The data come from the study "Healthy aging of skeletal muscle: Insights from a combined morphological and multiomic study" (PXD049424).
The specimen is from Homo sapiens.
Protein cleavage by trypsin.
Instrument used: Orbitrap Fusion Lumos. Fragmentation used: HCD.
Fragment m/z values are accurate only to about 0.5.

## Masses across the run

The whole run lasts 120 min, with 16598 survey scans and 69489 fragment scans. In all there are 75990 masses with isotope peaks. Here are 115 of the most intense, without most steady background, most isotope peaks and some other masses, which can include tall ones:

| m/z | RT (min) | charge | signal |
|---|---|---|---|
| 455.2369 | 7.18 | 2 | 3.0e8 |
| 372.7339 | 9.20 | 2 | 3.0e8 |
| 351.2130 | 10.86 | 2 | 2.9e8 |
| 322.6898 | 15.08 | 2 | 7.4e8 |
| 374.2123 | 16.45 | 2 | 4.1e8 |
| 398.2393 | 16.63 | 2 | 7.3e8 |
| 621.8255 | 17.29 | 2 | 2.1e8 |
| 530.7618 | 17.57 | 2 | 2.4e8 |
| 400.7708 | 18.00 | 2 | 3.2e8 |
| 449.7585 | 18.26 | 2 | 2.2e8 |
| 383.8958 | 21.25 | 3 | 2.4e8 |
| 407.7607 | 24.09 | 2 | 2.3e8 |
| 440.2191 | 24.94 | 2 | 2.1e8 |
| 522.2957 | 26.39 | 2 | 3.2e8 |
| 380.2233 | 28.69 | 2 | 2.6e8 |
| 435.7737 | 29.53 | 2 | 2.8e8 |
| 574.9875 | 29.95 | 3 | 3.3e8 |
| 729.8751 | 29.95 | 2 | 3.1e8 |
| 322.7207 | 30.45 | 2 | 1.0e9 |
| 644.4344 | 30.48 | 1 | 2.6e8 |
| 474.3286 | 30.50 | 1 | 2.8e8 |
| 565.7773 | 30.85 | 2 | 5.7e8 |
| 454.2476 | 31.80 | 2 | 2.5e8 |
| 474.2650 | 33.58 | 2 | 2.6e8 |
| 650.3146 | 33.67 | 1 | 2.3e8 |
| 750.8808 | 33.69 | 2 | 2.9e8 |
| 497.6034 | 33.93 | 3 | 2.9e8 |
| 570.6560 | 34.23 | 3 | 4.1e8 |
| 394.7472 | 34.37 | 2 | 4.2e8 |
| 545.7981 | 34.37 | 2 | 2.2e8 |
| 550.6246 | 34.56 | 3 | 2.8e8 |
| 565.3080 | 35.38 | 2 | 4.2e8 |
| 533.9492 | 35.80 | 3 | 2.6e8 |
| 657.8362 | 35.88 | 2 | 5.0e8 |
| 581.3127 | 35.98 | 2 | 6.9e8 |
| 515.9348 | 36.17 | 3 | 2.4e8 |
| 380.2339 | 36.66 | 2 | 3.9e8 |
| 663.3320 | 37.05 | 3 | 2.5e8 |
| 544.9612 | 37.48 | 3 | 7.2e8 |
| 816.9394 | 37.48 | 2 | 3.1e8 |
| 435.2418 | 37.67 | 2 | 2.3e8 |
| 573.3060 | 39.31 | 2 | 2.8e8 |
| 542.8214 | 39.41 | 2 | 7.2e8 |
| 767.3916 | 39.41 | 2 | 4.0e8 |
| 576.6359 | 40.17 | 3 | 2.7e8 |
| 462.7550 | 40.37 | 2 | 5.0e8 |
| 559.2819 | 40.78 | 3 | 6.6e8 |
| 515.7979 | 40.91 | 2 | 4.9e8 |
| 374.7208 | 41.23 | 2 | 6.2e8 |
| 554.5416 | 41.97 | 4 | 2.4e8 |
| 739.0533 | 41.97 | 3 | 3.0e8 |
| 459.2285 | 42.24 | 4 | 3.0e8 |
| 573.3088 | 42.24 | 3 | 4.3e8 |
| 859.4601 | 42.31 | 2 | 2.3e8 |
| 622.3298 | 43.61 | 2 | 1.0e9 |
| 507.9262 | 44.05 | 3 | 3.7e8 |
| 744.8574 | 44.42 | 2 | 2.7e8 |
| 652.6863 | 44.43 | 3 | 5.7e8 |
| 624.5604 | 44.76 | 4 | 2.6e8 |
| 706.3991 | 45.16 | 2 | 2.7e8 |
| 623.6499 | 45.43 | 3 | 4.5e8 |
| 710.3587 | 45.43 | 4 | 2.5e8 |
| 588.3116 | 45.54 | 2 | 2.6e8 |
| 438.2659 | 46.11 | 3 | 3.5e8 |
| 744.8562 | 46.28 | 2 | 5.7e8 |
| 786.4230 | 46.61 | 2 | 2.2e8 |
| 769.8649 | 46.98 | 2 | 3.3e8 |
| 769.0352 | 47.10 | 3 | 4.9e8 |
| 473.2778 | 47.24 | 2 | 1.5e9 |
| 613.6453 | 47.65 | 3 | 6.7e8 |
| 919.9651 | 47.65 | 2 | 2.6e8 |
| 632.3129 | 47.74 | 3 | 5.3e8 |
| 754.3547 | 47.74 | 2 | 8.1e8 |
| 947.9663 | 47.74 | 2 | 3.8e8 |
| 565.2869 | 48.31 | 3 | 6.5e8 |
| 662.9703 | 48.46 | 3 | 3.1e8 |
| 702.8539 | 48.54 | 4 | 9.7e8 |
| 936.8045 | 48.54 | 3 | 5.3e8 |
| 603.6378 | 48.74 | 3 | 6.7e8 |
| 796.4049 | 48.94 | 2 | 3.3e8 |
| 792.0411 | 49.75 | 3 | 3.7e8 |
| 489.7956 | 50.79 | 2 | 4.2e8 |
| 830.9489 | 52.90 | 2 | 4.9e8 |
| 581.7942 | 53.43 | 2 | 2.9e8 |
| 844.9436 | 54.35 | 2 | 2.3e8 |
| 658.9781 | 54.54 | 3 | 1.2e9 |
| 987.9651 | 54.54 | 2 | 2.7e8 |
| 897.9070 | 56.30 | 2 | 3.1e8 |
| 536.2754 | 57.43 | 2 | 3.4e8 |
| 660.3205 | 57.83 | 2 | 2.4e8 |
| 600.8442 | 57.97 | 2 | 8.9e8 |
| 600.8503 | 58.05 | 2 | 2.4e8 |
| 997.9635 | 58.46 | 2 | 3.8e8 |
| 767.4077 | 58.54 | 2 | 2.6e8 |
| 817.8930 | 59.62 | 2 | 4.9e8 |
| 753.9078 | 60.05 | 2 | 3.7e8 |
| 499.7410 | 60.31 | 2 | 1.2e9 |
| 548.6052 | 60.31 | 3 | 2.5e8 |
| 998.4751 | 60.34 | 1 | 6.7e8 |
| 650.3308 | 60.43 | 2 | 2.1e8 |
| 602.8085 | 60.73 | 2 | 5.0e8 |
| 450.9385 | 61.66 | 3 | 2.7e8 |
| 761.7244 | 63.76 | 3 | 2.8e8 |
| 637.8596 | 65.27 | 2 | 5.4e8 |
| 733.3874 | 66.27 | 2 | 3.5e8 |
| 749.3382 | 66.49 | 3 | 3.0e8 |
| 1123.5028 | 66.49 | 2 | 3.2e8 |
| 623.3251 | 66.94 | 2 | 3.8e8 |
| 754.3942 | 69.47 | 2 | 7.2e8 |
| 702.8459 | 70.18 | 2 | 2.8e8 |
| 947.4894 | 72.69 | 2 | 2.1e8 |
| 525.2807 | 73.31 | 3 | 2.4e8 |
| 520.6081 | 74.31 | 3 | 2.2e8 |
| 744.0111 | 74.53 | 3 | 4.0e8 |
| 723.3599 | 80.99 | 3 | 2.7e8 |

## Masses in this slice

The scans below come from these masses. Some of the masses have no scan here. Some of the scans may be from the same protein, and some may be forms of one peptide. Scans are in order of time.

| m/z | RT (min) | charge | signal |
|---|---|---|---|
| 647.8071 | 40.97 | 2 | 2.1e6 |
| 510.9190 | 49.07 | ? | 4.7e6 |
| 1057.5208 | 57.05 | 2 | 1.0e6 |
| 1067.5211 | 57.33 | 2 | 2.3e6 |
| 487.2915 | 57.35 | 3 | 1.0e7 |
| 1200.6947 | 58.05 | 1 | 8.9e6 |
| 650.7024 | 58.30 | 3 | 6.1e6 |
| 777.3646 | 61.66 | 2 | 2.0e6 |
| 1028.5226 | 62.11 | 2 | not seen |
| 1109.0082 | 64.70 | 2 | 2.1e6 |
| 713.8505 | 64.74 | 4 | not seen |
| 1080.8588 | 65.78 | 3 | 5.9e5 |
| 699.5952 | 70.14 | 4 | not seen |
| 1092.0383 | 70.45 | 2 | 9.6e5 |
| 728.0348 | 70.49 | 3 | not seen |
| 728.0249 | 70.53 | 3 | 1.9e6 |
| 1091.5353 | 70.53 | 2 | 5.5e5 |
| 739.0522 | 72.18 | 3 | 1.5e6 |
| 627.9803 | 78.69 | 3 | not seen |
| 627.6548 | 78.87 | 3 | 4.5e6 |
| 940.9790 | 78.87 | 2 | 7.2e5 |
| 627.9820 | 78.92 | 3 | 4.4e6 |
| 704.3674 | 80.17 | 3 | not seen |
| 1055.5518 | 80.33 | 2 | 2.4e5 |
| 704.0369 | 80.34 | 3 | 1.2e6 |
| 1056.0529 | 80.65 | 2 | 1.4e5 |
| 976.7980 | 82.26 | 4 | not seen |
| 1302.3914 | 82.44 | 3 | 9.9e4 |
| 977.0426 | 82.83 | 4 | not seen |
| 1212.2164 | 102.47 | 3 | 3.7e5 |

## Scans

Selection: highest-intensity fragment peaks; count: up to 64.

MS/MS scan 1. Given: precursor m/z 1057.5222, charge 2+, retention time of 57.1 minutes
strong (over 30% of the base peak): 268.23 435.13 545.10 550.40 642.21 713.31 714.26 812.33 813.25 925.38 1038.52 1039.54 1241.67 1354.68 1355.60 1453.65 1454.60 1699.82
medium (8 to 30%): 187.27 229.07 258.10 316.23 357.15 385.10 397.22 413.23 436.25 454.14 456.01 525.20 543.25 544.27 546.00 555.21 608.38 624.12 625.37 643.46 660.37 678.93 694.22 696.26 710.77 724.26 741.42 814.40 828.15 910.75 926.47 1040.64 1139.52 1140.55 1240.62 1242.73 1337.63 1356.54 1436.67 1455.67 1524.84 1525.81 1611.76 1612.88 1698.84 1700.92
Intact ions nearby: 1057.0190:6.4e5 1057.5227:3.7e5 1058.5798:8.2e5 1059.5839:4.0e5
Annotated peaks: y3 +C[Carbamidomethyl]QK (435.13); y4 +D (550.40); y5 +Y (713.31); y6 +V (812.33); y7 +I (925.38); y8 +L (1038.52); y9 +T (1139.52); y10 +T (1240.62); y11 +N[Deamidated] (1355.60); y13 +AV (1525.81); y15 +SS (1699.82); b7 (660.37); y5-NH3 (696.26); y11-H2O (1337.63); y12-H2O (1436.67); b3-H2O (268.23); b4-H2O (397.22); b7-H2O (642.21); b8-H2O (741.42); a3 or y2-NH3 (258.10); y5 iso1 (714.26); y6 iso1 (813.25); y7 iso1 (926.47); y9 iso1 (1140.55); y11 iso1 (1356.54); y15 iso1 (1700.92)
Match: VSVESSAVN[Deamidated]TTLIVYDC[Carbamidomethyl]QK (low, 55%); else VSVESSAVNTTLIVYDC[Carbamidomethyl]QK selected as M+1 (low, 40%)

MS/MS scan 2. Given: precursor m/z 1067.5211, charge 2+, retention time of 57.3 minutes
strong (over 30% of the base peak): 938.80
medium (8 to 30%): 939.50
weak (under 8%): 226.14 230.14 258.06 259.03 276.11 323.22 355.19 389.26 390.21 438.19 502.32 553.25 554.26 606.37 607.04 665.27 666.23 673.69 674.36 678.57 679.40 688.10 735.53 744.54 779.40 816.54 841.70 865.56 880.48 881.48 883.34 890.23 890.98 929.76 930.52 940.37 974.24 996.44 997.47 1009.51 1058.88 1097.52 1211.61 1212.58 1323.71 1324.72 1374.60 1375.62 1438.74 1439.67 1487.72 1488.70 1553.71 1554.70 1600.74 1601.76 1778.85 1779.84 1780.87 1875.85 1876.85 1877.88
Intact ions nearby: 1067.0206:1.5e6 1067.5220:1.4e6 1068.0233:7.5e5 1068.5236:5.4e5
Annotated peaks: y2 +EK (276.11); y3 +L (389.26); y4 +I (502.32); y5 +Y (665.27); y7 +TN[Deamidated] (881.48); y13 (1439.67); y14 +D (1554.70); y16 +PK (1779.84); y17^2 +P (938.80); b2 +WA (258.06); b3 +P (355.19); y9-H2O^2 (553.25); a2 (230.14); y3 iso1 (390.21); y5 iso1 (666.23); y16 iso1 (1780.87)
Match: WAPPKDDGGSEITN[Deamidated]YILEK (very low, 30%); else other (medium, 70%)

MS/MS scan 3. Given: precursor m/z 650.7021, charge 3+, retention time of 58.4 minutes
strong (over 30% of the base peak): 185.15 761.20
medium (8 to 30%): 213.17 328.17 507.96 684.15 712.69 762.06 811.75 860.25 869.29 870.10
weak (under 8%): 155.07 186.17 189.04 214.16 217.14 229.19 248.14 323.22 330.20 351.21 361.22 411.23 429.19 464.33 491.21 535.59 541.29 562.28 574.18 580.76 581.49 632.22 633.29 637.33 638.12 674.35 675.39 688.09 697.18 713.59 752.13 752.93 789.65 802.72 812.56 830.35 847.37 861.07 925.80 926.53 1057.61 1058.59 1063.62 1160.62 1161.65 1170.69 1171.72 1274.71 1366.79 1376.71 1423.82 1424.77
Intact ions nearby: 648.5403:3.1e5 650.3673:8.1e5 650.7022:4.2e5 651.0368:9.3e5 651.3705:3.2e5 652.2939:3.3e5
Annotated peaks: y2 +TK (248.14); y3 +I (361.22); y6 +PTD (674.35); y7 +R (830.35); y12^2 (684.15); y13^2 +G (712.69); y14^2 +P (761.20); y14^3 (507.96); y15^2 +T (811.75); y16^2 +D (869.29); b2 +VL (213.17); b3 +D (328.17); b4 +T (429.19); b4-H2O (411.23); a2 (185.15)
Match: VLDTPGPVLN[Deamidated]LRPTDITK (low, 55%); else VLDTPGPVLNLRPTDITK selected as M+1 (very low, 10%); else other (very low, 35%)

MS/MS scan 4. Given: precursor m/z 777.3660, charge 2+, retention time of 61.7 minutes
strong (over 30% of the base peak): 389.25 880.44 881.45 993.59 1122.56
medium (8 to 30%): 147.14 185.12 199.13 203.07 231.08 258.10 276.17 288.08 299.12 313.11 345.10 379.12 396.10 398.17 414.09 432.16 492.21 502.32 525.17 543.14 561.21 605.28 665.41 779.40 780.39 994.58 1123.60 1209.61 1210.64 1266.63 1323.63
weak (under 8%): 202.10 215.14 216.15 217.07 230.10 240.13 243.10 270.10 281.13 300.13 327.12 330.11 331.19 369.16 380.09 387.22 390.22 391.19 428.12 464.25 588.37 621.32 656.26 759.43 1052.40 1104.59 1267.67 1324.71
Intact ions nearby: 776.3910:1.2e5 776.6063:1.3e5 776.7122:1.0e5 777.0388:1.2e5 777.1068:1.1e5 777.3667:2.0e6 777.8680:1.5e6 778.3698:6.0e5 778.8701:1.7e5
Annotated peaks: y1 +K (147.14); y2 +E (276.17); y3 +L (389.25); y4 +I (502.32); y5 +Y (665.41); y6 +N (779.40); y7 +T (880.44); y8 +I (993.59); y9 +E (1122.56); y10 +S (1209.61); y10^2 (605.28); y11 +G (1266.63); y12 +G (1323.63); b2 +DD (231.08); b3 +G (288.08); b4 +G (345.10); b5 +S (432.16); b6 +E (561.21); b10 (1052.40); y2-H2O (258.10); y9-H2O (1104.59); b3-H2O (270.10); b4-H2O (327.12); b5-H2O (414.09); b6-H2O (543.14); b7-H2O (656.26); a2 (203.07); y3 iso1 (390.22); y6 iso1 (780.39); y7 iso1 (881.45); y8 iso1 (994.58); y9 iso1 (1123.60); y10 iso1 (1210.64); y11 iso1 (1267.67); y12 iso1 (1324.71)
Match: DDGGSEITNYILEK (fairly high, 90%)

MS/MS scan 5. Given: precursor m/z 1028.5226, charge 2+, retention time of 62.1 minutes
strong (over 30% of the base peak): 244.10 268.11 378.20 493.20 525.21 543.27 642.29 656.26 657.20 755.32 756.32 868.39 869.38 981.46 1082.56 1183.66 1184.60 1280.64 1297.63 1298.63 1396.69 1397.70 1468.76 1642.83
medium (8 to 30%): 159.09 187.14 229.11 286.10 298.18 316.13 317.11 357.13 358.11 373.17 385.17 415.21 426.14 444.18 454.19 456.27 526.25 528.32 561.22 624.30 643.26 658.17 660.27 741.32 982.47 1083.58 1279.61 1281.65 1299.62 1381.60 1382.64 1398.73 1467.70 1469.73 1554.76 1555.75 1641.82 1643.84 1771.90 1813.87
Annotated peaks: y3 +CQK (378.20); y4 +D (493.20); y5 +Y (656.26); y6 +V (755.32); y7 +I (868.39); y8 +L (981.46); y9 +T (1082.56); y10 +T (1183.66); y11 +N (1297.63); y12 +V (1396.69); y13 +A (1467.70); y14 +S (1554.76); y15 +S (1641.82); b2 +VS (187.14); b3 +V (286.10); b4 +E (415.21); b7 +SSA (660.27); y11-H2O (1279.61); y11-NH3 (1280.64); b3-H2O (268.11); b7-H2O (642.29); b8-H2O (741.32); a2 (159.09); a6 (561.22); b7-H2O iso1 (643.26); y5 iso1 (657.20); y6 iso1 (756.32); y7 iso1 (869.38); y8 iso1 (982.47); y9 iso1 (1083.58); y10 iso1 (1184.60); y11-NH3 iso1 (1281.65); y11 iso1 (1298.63); y12 iso1 (1397.70); y14 iso1 (1555.75)
Match: VSVESSAVNTTLIVYDCQK (high, 99%)

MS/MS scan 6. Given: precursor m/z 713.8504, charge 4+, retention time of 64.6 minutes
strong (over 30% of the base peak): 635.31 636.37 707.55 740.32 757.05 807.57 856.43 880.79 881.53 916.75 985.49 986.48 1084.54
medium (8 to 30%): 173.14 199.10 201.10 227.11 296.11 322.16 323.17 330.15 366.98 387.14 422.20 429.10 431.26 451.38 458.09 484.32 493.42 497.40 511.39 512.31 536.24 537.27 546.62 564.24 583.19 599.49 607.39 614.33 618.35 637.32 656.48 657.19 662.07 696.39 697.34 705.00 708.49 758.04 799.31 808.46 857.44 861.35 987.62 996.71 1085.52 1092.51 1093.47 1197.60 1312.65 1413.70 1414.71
Annotated peaks: y2 +FR (322.16); y3 +E (451.38); y4 +Y (614.33); y6 +GK (799.31); y7 +G (856.43); y8 +E (985.49); y8^2 (493.42); y9 +V (1084.54); y10 +L (1197.60); y10^2 (599.49); y11 +D (1312.65); y12 +T (1413.70); y12^2 (707.55); y13^2 +V (757.05); y14^2 +T (807.57); y15^2 +F (880.79); y16^2 +A (916.75); y17^2 +C[Carbamidomethyl] (996.71); y19^3 +PE (740.32); b4 (422.20); b5 +N (536.24); b6 +V (635.31); b7^2 +P (366.98); b8 +E (861.35); b8^2 (431.26); b9^2 +C[Carbamidomethyl] (511.39); b10 +A (1092.51); b6-NH3 (618.35); b5 iso1 (537.27); b6 iso1 (636.37); y7 iso1 (857.44); y8 iso1 (986.48); y9 iso1 (1085.52); b10 iso1 (1093.47); y12 iso1 (1414.71)
Match: ANHVNVPEC[Carbamidomethyl]AFTVTDLVEGGKYEFR (high, 99%)

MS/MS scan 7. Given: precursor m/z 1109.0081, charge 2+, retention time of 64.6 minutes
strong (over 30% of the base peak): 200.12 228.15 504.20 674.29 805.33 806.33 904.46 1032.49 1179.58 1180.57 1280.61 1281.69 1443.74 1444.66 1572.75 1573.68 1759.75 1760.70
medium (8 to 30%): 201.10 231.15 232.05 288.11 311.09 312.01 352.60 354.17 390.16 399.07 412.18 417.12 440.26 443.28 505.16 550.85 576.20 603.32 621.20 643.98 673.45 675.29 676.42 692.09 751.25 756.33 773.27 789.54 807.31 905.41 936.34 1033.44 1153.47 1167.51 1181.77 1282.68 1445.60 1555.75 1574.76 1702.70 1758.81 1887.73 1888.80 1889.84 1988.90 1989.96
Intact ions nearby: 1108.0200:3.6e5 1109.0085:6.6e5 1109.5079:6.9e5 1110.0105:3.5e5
Annotated peaks: y2 +GR (232.05); y4 +SA (390.16); y5 +N (504.20); y6 +V (603.32); y7 +A (674.29); y8 +M (805.33); y9 +V (904.46); y10 +Q[Deamidated] (1033.44); y11 +F (1180.57); y12 +T (1281.69); y13 +Y (1444.66); y14 +E (1573.68); y15 +E (1702.70); y16 +G (1759.75); y17 +E (1888.80); b2 +NL (228.15); b7 (773.27); b8 +Y (936.34); y14-H2O (1555.75); b3-H2O (311.09); b4-H2O (440.26); b7-NH3 (756.33); b10-NH3 (1167.51); a2 (200.12); y5 iso1 (505.16); y7 iso1 (675.29); y8 iso1 (806.33); y9 iso1 (905.41); y11 iso1 (1181.77); y12 iso1 (1282.68); y13 iso1 (1445.60); y14 iso1 (1574.76); y16 iso1 (1760.70); y17 iso1 (1889.84)
Match: NLTEGEEYTFQ[Deamidated]VMAVNSAGR (medium, 80%); else NLTEGEEYTFQVMAVNSAGR selected as M+1 (very low, 5%); else other (very low, 15%)

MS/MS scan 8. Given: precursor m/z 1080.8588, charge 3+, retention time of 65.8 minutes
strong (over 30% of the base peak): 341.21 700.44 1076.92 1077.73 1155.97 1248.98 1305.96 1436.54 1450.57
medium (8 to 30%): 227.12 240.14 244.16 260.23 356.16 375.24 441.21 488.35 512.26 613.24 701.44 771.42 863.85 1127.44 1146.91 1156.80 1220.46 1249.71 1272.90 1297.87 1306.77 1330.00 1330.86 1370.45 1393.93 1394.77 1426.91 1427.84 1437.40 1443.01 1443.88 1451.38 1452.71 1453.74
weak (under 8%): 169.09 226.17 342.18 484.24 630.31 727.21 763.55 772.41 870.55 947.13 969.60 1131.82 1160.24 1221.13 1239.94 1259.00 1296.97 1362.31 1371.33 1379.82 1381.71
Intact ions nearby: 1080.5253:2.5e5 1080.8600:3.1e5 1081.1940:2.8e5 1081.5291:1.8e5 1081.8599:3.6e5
Annotated peaks: y2 +LK (260.23); y3 +D (375.24); y4 +L (488.35); y6 +PD (700.44); y7 +A (771.42); y8 +V (870.55); y9 +V (969.60); y13 (1426.91); y14^2 +V (763.55); y16^2 +TV (863.85); y20^2 (1076.92); y22^2 +GT (1155.97); y23^2 +E (1220.46); y24^2 +G (1248.98); y25^2 +N[Deamidated] (1305.96); y27^2 +NE (1427.84); b6 (630.31); b2-H2O (169.09); b3-H2O (240.14); b5-NH3 (484.24); b6-NH3 (613.24); b7-H2O (727.21); y21^2 or b22-H2O^2 (1127.44); y6 iso1 (701.44); y7 iso1 (772.41)
Match: VSAENEN[Deamidated]GEGTPSEITVVARDDVVAPDLDLK (low, 55%); else other (low, 45%)

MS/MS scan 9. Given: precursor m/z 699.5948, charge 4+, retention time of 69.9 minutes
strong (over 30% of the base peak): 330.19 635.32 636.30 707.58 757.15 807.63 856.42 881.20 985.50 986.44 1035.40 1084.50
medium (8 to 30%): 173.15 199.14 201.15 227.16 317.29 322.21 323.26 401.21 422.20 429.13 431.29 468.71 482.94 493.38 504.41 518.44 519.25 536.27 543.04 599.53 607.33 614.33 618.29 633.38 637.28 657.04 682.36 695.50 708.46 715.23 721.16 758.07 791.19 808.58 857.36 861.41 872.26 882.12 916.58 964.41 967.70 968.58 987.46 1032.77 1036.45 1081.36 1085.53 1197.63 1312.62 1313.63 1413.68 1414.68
Compared with scan 6, this peptide measures about 57.02 Da lighter. The peaks in common include that scan's y10^2, y11, y12, y12^2, y13^2, y14^2, y15^2 and y16^2. Shifted by that mass, divided by the ion's charge: scan 6's b9^2 to 482.94, b10 to 1035.40, y19^3 to 721.16.
Annotated peaks: y2 +FR (322.21); y4 +YE (614.33); y7 +GGK (856.42); y8 +E (985.50); y8^2 (493.38); y9 +V (1084.50); y9^2 (543.04); y10 +L (1197.63); y10^2 (599.53); y11 +D (1312.62); y11^2 (657.04); y12 +T (1413.68); y12^2 (707.58); y13^2 +V (757.15); y14^2 +T (807.63); y15^2 +F (881.20); y16^2 +A (916.58); y18^2 +EC (1032.77); y19^2 +P (1081.36); y19^3 (721.16); b4 (422.20); b5 +N (536.27); b6 +V (635.32); b8 +PE (861.41); b8^2 (431.29); b9 +C (964.41); b9^2 (482.94); b10 +A (1035.40); b10^2 (518.44); b6-NH3 (618.29); b12-H2O^2 (633.38); a6 (607.33); b6 iso1 (636.30); y7 iso1 (857.36); y8 iso1 (986.44); b10 iso1 (1036.45); y9 iso1 (1085.53); y11 iso1 (1313.63); y12 iso1 (1414.68)
Match: ANHVNVPECAFTVTDLVEGGKYEFR (high, 99%)

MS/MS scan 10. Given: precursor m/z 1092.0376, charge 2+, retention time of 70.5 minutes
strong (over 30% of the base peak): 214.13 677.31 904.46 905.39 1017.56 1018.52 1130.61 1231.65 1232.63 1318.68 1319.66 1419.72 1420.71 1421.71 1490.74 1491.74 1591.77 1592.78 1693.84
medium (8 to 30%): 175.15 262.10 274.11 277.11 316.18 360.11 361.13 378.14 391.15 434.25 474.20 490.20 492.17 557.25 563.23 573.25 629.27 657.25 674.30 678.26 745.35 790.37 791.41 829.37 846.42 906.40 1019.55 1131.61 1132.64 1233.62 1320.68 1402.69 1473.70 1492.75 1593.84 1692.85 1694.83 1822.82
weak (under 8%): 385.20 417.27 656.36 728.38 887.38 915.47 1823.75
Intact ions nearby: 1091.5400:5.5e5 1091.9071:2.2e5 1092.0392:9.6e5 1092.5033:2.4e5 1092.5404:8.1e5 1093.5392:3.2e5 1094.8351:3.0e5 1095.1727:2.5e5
Annotated peaks: y1 +R (175.15); y2 +V (274.11); y3 +C[Carbamidomethyl] (434.25); y4 +E (563.23); y5 +N (677.31); y6 +I (790.37); y8 +LN[Deamidated] (1018.52); y9 +I (1131.61); y10 +T (1232.63); y11 +S (1319.66); y12 +T (1420.71); y13 +A (1491.74); y14 +T (1592.78); y15 +T (1693.84); y16 +E (1822.82); b2 +VN (214.13); b3 +F (361.13); b4 +E (490.20); y3-NH3 (417.27); y7-H2O (887.38); y9-H2O^2 (557.25); y12-H2O (1402.69); y13-H2O (1473.70); b5-H2O (573.25); b6-H2O (674.30); b7-H2O (745.35); b8-H2O (846.42); y5 iso1 (678.26); y6 iso1 (791.41); y8 iso1 (1019.55); y9 iso1 (1132.64); y10 iso1 (1233.62); y11 iso1 (1320.68); y12 iso1 (1421.71); y13 iso1 (1492.75); y14 iso1 (1593.84); y15 iso1 (1694.83); y16 iso1 (1823.75)
Match: VNFETTATSTILN[Deamidated]INEC[Carbamidomethyl]VR (low, 45%); else VNFETTATSTILNIN[Deamidated]EC[Carbamidomethyl]VR (very low, 15%); else VNFETTATSTILNINEC[Carbamidomethyl]VR selected as M+1 (very low, 15%); else other (very low, 25%)

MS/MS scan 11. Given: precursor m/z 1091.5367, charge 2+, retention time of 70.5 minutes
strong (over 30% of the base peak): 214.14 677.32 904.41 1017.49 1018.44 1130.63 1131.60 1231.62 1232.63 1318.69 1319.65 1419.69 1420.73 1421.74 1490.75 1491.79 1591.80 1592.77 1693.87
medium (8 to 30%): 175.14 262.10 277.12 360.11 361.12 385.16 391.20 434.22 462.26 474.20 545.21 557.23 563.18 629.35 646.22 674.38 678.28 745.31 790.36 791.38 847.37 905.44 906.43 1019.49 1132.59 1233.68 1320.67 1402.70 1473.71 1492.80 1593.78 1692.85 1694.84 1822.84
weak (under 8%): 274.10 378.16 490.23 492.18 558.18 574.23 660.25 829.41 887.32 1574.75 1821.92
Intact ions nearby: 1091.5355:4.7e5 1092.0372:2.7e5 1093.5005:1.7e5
Annotated peaks: y1 +R (175.14); y2 +V (274.10); y3 +C[Carbamidomethyl] (434.22); y4 +E (563.18); y5 +N (677.32); y6 +I (790.36); y7 +N (904.41); y8 +L (1017.49); y9 +I (1130.63); y10 +T (1231.62); y11 +S (1318.69); y12 +T (1419.69); y13 +A (1490.75); y14 +T (1591.80); y15 +T (1692.85); y16 +E (1821.92); b2 +VN (214.14); b3 +F (361.12); b4 +E (490.23); y4-H2O (545.21); y5-NH3 (660.25); y7-NH3 (887.32); y12-NH3 (1402.70); y13-NH3 (1473.71); y14-NH3 (1574.75); b5-NH3 (574.23); b6-H2O (674.38); b7-H2O (745.31); b8-NH3 (847.37); a4 (462.26); y5 iso1 (678.28); y7 iso1 (905.44); y8 iso1 (1018.44); y9 iso1 (1131.60); y10 iso1 (1232.63); y11 iso1 (1319.65); y13 iso1 (1491.79); y14 iso1 (1592.77)
Match: VNFETTATSTILNINEC[Carbamidomethyl]VR (fairly high, 90%)

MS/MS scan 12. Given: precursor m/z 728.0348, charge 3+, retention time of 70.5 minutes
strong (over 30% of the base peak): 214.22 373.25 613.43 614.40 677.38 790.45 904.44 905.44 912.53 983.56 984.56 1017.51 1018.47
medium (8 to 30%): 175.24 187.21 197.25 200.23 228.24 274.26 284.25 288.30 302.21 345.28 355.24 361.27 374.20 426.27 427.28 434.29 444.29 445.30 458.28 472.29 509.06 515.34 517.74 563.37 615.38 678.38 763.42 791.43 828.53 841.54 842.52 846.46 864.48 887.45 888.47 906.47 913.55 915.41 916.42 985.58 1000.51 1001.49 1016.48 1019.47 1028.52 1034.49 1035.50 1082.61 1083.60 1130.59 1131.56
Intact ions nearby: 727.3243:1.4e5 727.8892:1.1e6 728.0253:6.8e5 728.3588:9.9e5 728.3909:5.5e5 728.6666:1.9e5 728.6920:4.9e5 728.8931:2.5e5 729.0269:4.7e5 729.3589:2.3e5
Same neutral mass as scan 11, in a different charge state and at about the same time. The peaks in common include scan 11's y1, y2, y3, y5, y6, y7, y8 and y9.
Annotated peaks: y1 +R (175.24); y2 +V (274.26); y3 +C[Carbamidomethyl] (434.29); y5 +NE (677.38); y6 +I (790.45); y7 +N (904.44); y8 +L (1017.51); y9 +I (1130.59); b2 +VN (214.22); b3 +F (361.27); b7 (763.42); b8 +T (864.48); y7-NH3 (887.45); y8-NH3 (1000.51); b4-H2O (472.29); b8-H2O (846.46); b10-H2O (1034.49); y4 or a5 (563.37); y5 iso1 (678.38); y6 iso1 (791.43); y7-NH3 iso1 (888.47); y7 iso1 (905.44); y8-NH3 iso1 (1001.49); y8 iso1 (1018.47); b10-H2O iso1 (1035.50); y9 iso1 (1131.56)
Match: VNFETTATSTILNINEC[Carbamidomethyl]VR (high, 99%)

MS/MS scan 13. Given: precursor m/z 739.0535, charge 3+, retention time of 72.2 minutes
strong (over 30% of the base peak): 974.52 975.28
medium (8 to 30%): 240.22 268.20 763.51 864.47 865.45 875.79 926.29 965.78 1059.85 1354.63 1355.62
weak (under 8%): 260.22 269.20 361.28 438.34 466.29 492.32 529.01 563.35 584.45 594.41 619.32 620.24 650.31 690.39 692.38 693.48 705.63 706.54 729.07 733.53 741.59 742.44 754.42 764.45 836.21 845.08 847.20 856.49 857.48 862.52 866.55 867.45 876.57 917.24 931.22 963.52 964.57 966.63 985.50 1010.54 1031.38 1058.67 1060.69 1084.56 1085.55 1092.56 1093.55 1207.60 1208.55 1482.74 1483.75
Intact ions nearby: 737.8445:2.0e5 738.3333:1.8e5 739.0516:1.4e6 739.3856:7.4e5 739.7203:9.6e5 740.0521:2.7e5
Annotated peaks: y2 +LK (260.22); y3 +T (361.28); y4 +M (492.32); y5 +A (563.35); y6 +E (692.38); y7 +A (763.51); y8 +T (864.47); y9 +V (963.52); y10 +E (1092.56); y11 +D (1207.60); y12 +F (1354.63); y13 +K (1482.74); y15^2 +PI (847.20); y16^2 +G (875.79); y17^2 +T (926.29); y18^2 +P (974.52); y20^2 +GI (1059.85); b3 +PGI (268.20); b5 +PT (466.29); b8 +GPI (733.53); b17^2 (862.52); y18-H2O^2 (965.78); a3 (240.22); y7 iso1 (764.45); y8 iso1 (865.45); y9 iso1 (964.57); y10 iso1 (1093.55); y11 iso1 (1208.55); y12 iso1 (1355.62); y13 iso1 (1483.75)
Match: PGIPTGPIKFDEVTAEAMTLK (fairly high, 90%)

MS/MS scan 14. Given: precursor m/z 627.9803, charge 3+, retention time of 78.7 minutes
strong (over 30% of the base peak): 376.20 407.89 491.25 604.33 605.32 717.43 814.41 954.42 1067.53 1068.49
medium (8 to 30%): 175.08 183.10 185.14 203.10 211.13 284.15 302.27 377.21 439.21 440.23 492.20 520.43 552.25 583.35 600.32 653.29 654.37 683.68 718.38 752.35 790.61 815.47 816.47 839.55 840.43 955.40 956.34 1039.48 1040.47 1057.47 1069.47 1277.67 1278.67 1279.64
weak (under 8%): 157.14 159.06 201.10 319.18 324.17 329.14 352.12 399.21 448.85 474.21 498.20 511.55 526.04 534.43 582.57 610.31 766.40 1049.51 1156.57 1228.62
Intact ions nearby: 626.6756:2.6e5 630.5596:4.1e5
Annotated peaks: y3 +GSR (319.18); y4 +G (376.20); y5 +D (491.25); y6 +I (604.33); y7 +L (717.43); y8 +P (814.41); y8^2 (407.89); y11 +WDL (1228.62); y12^2 +H (683.68); y14^2 +TL (790.61); b2 +DS (203.10); b6 (653.29); b7 +W (839.55); b8 +D (954.42); b9 +L (1067.53); b9^2 (534.43); b11 +PL (1277.67); y1-H2O (157.14); y5-NH3 (474.21); b2-H2O (185.14); b3-H2O (284.15); b5-H2O (498.20); b9-H2O (1049.51); y1 or a2 (175.08); Imm-W (159.06); y4 iso1 (377.21); y5 iso1 (492.20); y6 iso1 (605.32); b6 iso1 (654.37); y7 iso1 (718.38); y8 iso1 (815.47); b7 iso1 (840.43); b8 iso1 (955.40); b9 iso1 (1068.49)
Match: DSVTLHWDLPLIDGGSR selected as M+1 (low, 60%); else other (low, 40%)

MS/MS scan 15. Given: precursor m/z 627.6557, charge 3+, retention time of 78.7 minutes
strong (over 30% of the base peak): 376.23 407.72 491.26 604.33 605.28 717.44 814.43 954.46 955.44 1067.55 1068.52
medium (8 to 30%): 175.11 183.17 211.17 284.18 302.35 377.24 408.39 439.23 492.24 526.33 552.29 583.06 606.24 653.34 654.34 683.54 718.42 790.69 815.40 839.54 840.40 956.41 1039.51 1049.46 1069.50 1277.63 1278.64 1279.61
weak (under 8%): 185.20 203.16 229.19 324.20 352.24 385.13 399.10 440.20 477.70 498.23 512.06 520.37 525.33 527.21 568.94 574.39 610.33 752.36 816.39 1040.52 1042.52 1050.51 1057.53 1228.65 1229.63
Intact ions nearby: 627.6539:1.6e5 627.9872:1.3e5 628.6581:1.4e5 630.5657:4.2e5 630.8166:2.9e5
Annotated peaks: y1 +R (175.11); y4 +GGS (376.23); y5 +D (491.26); y6 +I (604.33); y7 +L (717.44); y8 +P (814.43); y8^2 (407.72); y10 +DL (1042.52); y11 +W (1228.65); y12^2 +H (683.54); y14^2 +TL (790.69); b2 +DS (203.16); b6 (653.34); b7 +W (839.54); b8 +D (954.46); b8^2 (477.70); b9 +L (1067.55); b10^2 +P (583.06); b11 +L (1277.63); b2-H2O (185.20); b3-H2O (284.18); b4-H2O (385.13); b5-H2O (498.23); b9-H2O (1049.46); b9-H2O^2 (525.33); y4 iso1 (377.24); y5 iso1 (492.24); y6 iso1 (605.28); b6 iso1 (654.34); y7 iso1 (718.42); y8 iso1 (815.40); b8 iso1 (955.44); b9-H2O iso1 (1050.51); b9 iso1 (1068.52); y11 iso1 (1229.63); b11 iso1 (1278.64)
Match: DSVTLHWDLPLIDGGSR (high, 99%)

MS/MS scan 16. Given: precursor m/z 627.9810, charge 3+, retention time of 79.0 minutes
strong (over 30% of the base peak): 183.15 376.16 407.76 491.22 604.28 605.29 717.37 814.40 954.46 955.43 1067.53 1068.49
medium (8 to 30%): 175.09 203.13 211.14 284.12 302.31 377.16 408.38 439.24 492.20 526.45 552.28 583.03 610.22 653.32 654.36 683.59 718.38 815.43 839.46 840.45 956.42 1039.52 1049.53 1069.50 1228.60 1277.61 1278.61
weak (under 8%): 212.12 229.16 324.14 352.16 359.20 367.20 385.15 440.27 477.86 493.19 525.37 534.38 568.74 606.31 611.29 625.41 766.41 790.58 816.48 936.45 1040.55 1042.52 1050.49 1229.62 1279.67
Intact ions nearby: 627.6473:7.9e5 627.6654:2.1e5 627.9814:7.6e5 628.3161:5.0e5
Annotated peaks: y1 +R (175.09); y4 +GGS (376.16); y5 +D (491.22); y6 +I (604.28); y7 +L (717.37); y8 +P (814.40); y8^2 (407.76); y10 +DL (1042.52); y11 +W (1228.60); y12^2 +H (683.59); y14^2 +TL (790.58); y15^2 +V (840.45); b2 +DS (203.13); b6 (653.32); b7 +W (839.46); b8 +D (954.46); b8^2 (477.86); b9 +L (1067.53); b9^2 (534.38); b10^2 +P (583.03); b11 +L (1277.61); b3-H2O (284.12); b4-H2O (385.15); b8-H2O (936.45); b9-H2O (1049.53); b9-H2O^2 (525.37); a6 (625.41); y4 iso1 (377.16); y5 iso1 (492.20); y6 iso1 (605.29); b6 iso1 (654.36); y7 iso1 (718.38); y8 iso1 (815.43); b8 iso1 (955.43); b9-H2O iso1 (1050.49); b9 iso1 (1068.49); y11 iso1 (1229.62); b11 iso1 (1278.61)
Match: DSVTLHWDLPLIDGGSR selected as M+1 (medium, 75%); else other (very low, 25%)

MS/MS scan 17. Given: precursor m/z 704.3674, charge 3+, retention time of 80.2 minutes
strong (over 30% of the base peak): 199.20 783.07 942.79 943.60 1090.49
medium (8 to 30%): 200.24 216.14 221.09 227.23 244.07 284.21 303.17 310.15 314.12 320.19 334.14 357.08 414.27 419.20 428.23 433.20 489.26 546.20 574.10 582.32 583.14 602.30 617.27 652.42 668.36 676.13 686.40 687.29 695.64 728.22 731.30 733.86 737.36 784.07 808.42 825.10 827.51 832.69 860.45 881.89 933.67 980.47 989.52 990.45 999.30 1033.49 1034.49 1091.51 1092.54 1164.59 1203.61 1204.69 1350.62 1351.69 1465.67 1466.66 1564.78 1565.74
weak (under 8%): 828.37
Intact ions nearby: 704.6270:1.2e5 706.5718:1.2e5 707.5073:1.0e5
Annotated peaks: y2 +QR (303.17); y3 +W (489.26); y4 +K (617.27); y5 +N (731.30); y6 +E (860.45); y7 +E (989.52); y8 +T (1090.49); y9 +L (1203.61); y9^2 (602.30); y10 +F (1350.62); y10^2 (676.13); y11 +D (1465.67); y11^2 (733.86); y12 +V (1564.78); y12^2 (783.07); y13^2 +V (832.69); y15^2 +GY (942.79); y16^2 +I (999.30); b2 +II (227.23); b3 +G (284.21); a2 (199.20); b5 or y8^2 (546.20); y8 iso1 (1091.51); y9 iso1 (1204.69); y10 iso1 (1351.69); y11 iso1 (1466.66); y12 iso1 (1565.74)
Match: IIGYVVDFLTEENKWQR selected as M+1 (low, 45%); else other (low, 55%)

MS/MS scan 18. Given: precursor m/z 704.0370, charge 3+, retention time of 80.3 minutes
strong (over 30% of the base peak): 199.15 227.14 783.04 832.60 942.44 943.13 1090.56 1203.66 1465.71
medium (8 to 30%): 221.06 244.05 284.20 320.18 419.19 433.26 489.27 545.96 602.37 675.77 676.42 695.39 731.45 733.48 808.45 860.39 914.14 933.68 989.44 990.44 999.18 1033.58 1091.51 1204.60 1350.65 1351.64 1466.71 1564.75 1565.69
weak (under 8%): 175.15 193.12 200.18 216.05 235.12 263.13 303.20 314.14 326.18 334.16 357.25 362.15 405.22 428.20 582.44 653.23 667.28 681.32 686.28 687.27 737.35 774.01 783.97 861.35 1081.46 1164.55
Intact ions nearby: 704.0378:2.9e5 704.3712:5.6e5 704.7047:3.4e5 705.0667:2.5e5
Annotated peaks: y1 +R (175.15); y2 +Q (303.20); y3 +W (489.27); y5 +NK (731.45); y6 +E (860.39); y7 +E (989.44); y8 +T (1090.56); y8^2 (545.96); y9 +L (1203.66); y9^2 (602.37); y10 +F (1350.65); y10^2 (675.77); y11 +D (1465.71); y11^2 (733.48); y12 +V (1564.75); y12^2 (783.04); y13^2 +V (832.60); y14^2 +Y (914.14); y15^2 +G (942.44); y16^2 +I (999.18); b2 +II (227.14); b3 +G (284.20); y12-H2O^2 (774.01); y15-H2O^2 (933.68); b12-H2O^2 (681.32); a2 (199.15); a4 (419.19); y6 iso1 (861.35); y7 iso1 (990.44); y8 iso1 (1091.51); y9 iso1 (1204.60); y10 iso1 (1351.64); y11 iso1 (1466.71); y12 iso1 (1565.69)
Match: IIGYVVDFLTEENKWQR (high, 99%)

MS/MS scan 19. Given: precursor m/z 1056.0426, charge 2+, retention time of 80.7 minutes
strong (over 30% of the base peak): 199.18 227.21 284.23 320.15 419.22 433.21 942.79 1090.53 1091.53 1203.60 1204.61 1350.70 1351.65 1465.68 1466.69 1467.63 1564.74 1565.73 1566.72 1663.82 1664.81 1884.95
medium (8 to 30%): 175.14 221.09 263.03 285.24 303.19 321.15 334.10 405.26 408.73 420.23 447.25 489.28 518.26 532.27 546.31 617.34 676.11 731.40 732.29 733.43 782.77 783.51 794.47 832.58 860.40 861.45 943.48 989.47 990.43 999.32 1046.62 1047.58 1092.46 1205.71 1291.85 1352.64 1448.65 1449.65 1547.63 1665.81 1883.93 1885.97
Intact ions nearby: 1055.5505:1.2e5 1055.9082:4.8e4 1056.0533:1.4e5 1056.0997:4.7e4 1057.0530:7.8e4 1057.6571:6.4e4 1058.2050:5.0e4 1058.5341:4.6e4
Compared with scan 18, the neutral mass is about 0.98 Da heavier. Shared peaks include that scan's b2, b3, y1, y2, y3, y12^2 and y15^2.
Annotated peaks: y1 +R (175.14); y2 +Q (303.19); y3 +W (489.28); y4 +K (617.34); y6 +EN[Deamidated] (861.45); y7 +E (990.43); y8 +T (1091.53); y9 +L (1204.61); y10 +F (1351.65); y11 +D (1466.69); y12 +V (1565.73); y12^2 (783.51); y13 +V (1664.81); y15 +GY (1884.95); y15^2 (942.79); b2 +II (227.21); b3 +G (284.23); b4 +Y (447.25); b5 +V (546.31); y11-H2O (1448.65); a2 (199.18); a5 (518.26); y8 iso1 (1092.46); y9 iso1 (1205.71); y10 iso1 (1352.64); y11 iso1 (1467.63); y12 iso1 (1566.72); y13 iso1 (1665.81); y15 iso1 (1885.97)
Match: IIGYVVDFLTEEN[Deamidated]KWQR (low, 60%); else IIGYVVDFLTEENKWQR selected as M+1 (very low, 5%); else other (very low, 35%)

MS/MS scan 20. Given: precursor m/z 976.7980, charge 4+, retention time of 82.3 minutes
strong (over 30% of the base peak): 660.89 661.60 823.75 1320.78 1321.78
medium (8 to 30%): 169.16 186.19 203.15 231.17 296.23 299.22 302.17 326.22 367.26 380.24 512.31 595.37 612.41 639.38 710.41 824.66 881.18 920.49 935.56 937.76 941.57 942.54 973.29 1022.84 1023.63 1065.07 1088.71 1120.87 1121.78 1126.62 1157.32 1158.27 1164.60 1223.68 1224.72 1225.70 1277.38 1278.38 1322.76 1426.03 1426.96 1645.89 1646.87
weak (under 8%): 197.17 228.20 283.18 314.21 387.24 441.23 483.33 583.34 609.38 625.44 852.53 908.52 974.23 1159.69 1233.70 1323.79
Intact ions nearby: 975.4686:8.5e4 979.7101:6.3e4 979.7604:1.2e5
Annotated peaks: y8 (941.57); y10 +GK (1126.62); y11 +P (1223.68); y11^2 (612.41); y12 +P (1320.78); y12^2 (660.89); y15 +PID (1645.89); y15^2 (823.75); y16^2 +D (881.18); y17^2 +L (937.76); y18^2 +A (973.29); y19^2 +V (1022.84); y21^2 +PV (1120.87); y24^2 +PSE (1277.38); y27^2 +PSL (1426.03); b2 +VM (231.17); b3 +A (302.17); b5-NH3 (512.31); b6-NH3 (625.44); b9-NH3 (852.53); b10-H2O (908.52); a2 (203.15); a4 (387.24); y8 iso1 (942.54); y11 iso1 (1224.72); y12 iso1 (1321.78)
Match: VMAINLAGVGKPSLPSEPVVALDPIDPPGKPEVINITR (fairly high, 90%)

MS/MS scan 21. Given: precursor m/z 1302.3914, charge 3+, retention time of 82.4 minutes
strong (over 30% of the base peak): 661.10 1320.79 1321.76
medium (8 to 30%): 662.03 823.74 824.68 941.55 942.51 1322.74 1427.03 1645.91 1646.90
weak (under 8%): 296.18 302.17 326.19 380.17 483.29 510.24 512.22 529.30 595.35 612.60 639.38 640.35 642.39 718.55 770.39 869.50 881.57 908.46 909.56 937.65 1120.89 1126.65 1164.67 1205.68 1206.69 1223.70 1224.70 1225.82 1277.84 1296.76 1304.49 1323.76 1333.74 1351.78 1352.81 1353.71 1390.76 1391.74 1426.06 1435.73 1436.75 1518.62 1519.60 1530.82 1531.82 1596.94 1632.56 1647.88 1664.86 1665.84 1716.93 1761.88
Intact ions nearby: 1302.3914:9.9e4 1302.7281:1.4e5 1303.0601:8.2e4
Annotated peaks: y8 (941.55); y10 +GK (1126.65); y11 +P (1223.70); y12 +P (1320.79); y12^2 (661.10); y13 +D (1435.73); y13^2 (718.55); y15 +PI (1645.91); y15^2 (823.74); y17^2 +LD (937.65); b3 +VMA (302.17); b5 +IN (529.30); b6 +L (642.39); b8 +AG (770.39); b9 +V (869.50); b14 (1351.78); b17 +PSE (1664.86); b18 +P (1761.88); y11-H2O (1205.68); y11-NH3 (1206.69); y14-NH3 (1531.82); b5-NH3 (512.22); b10-H2O (908.46); b17-H2O (1646.90); y8 iso1 (942.51); y11 iso1 (1224.70); y12 iso1 (1321.76); b14 iso1 (1352.81); y13 iso1 (1436.75)
Match: VMAINLAGVGKPSLPSEPVVALDPIDPPGKPEVINITR selected as M+1 (low, 45%); else VMAINLAGVGKPSLPSEPVVALDPIDPPGKPEVIN[Deamidated]ITR (very low, 10%); else other (low, 45%)

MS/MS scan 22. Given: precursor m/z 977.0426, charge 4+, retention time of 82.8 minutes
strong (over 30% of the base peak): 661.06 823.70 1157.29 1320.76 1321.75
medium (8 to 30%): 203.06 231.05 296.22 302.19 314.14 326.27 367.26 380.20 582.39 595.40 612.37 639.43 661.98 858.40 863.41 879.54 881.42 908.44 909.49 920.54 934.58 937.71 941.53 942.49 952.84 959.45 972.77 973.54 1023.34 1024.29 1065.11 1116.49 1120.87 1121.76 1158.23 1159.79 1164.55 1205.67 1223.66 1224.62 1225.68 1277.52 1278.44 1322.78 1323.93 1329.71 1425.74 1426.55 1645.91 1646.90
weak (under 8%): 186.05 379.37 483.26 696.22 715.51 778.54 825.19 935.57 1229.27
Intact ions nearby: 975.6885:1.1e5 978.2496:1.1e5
Annotated peaks: no ion series assigned
Match: not identified

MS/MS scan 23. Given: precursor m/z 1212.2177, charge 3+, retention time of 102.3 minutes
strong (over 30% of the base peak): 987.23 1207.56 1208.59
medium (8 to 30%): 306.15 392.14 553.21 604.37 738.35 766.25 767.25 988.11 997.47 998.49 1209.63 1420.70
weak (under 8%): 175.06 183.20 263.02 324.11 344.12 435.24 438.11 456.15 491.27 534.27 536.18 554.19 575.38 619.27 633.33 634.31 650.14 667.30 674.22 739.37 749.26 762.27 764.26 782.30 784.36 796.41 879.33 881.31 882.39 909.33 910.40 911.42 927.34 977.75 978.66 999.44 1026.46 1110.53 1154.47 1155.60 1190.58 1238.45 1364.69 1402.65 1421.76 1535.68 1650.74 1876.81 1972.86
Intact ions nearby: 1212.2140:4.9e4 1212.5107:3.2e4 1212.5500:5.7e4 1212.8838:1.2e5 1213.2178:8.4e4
Annotated peaks: y1 +R (175.06); y2 +M (306.15); y3 +E (435.24); y4 +V (534.27); y5 +V (633.33); y6 +Y (796.41); y7 +N (910.40); y8 +S (997.47); y9 +I (1110.53); y10 +P (1207.56); y10^2 (604.37); y13 +GGV (1420.70); y14 +D (1535.68); y18 (1972.86); y18^2 (987.23); b2 +FD (263.02); b3 +E (392.14); b4 +V (491.27); b8 (927.34); b9 +V (1026.46); y10-NH3 (1190.58); y13-H2O (1402.65); b7-H2O (762.27); b8-H2O (909.33); y7 iso1 (911.42); y8 iso1 (998.49); y10 iso1 (1208.59); y13 iso1 (1421.76)
Match: FDEVSSDFVTFSWDPPENDGGVPISNYVVEMR (high, 99%)

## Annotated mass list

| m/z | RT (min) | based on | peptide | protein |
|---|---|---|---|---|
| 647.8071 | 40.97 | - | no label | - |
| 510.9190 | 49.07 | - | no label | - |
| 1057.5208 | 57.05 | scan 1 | VSVESSAVN[Deamidated]TTLIVYDC[Carbamidomethyl]QK (uncertain) | TTN |
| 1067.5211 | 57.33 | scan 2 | WAPPKDDGGSEITN[Deamidated]YILEK (only a guess) | TTN, if the peptide is right |
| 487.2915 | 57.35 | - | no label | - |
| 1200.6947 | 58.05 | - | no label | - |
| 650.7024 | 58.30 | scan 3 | VLDTPGPVLN[Deamidated]LRPTDITK (uncertain) | TTN, if the peptide is right |
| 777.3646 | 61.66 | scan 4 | DDGGSEITNYILEK | TTN |
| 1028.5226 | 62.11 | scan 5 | VSVESSAVNTTLIVYDCQK | TTN |
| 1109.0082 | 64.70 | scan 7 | NLTEGEEYTFQ[Deamidated]VMAVNSAGR (uncertain) | TTN |
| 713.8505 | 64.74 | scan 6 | ANHVNVPEC[Carbamidomethyl]AFTVTDLVEGGKYEFR | TTN |
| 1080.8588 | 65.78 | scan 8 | VSAENEN[Deamidated]GEGTPSEITVVARDDVVAPDLDLK (uncertain) | TTN, if the peptide is right |
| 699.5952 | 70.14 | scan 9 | ANHVNVPECAFTVTDLVEGGKYEFR | TTN |
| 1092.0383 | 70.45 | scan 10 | VNFETTATSTILN[Deamidated]INEC[Carbamidomethyl]VR (only a guess) | TTN, if the peptide is right |
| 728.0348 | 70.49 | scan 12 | VNFETTATSTILNINEC[Carbamidomethyl]VR | TTN |
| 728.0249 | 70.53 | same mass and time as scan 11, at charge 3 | VNFETTATSTILNINEC[Carbamidomethyl]VR | TTN |
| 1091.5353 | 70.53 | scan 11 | VNFETTATSTILNINEC[Carbamidomethyl]VR | TTN |
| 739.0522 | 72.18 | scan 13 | PGIPTGPIKFDEVTAEAMTLK | TTN |
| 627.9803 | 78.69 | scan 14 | DSVTLHWDLPLIDGGSR selected as M+1 (uncertain) | TTN, if the peptide is right |
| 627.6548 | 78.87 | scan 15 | DSVTLHWDLPLIDGGSR | TTN |
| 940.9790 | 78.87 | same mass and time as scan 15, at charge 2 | DSVTLHWDLPLIDGGSR | TTN |
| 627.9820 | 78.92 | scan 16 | DSVTLHWDLPLIDGGSR selected as M+1 (uncertain) | TTN, if the peptide is right |
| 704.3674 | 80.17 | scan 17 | IIGYVVDFLTEENKWQR selected as M+1 (only a guess) | TTN, if the peptide is right |
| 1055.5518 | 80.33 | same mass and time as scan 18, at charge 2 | IIGYVVDFLTEENKWQR | TTN |
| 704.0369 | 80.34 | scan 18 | IIGYVVDFLTEENKWQR | TTN |
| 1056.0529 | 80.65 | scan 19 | IIGYVVDFLTEEN[Deamidated]KWQR (uncertain) | TTN, if the peptide is right |
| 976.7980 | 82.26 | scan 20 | VMAINLAGVGKPSLPSEPVVALDPIDPPGKPEVINITR | TTN |
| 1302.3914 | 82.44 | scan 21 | VMAINLAGVGKPSLPSEPVVALDPIDPPGKPEVINITR selected as M+1 (only a guess) | TTN, if the peptide is right |
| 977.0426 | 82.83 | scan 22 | no label | - |
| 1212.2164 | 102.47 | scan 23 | FDEVSSDFVTFSWDPPENDGGVPISNYVVEMR | TTN |

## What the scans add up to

- Scans 1, 4, 5, 6, 7, 9, 11, 12, 13, 15, 18, 20 and 23: 10 peptides of Titin (TTN, Q8WZ42). These scans cover residues 20842-20858, 20956-20974, 21003-21023, 21029-21042, 21177-21214, 21250-21274, 21809-21825, 21953-21972, 22039-22057 and 22095-22126 of its 34350 residues. Scans 2, 3, 8, 10, 14, 16, 17, 19 and 21 may belong here too.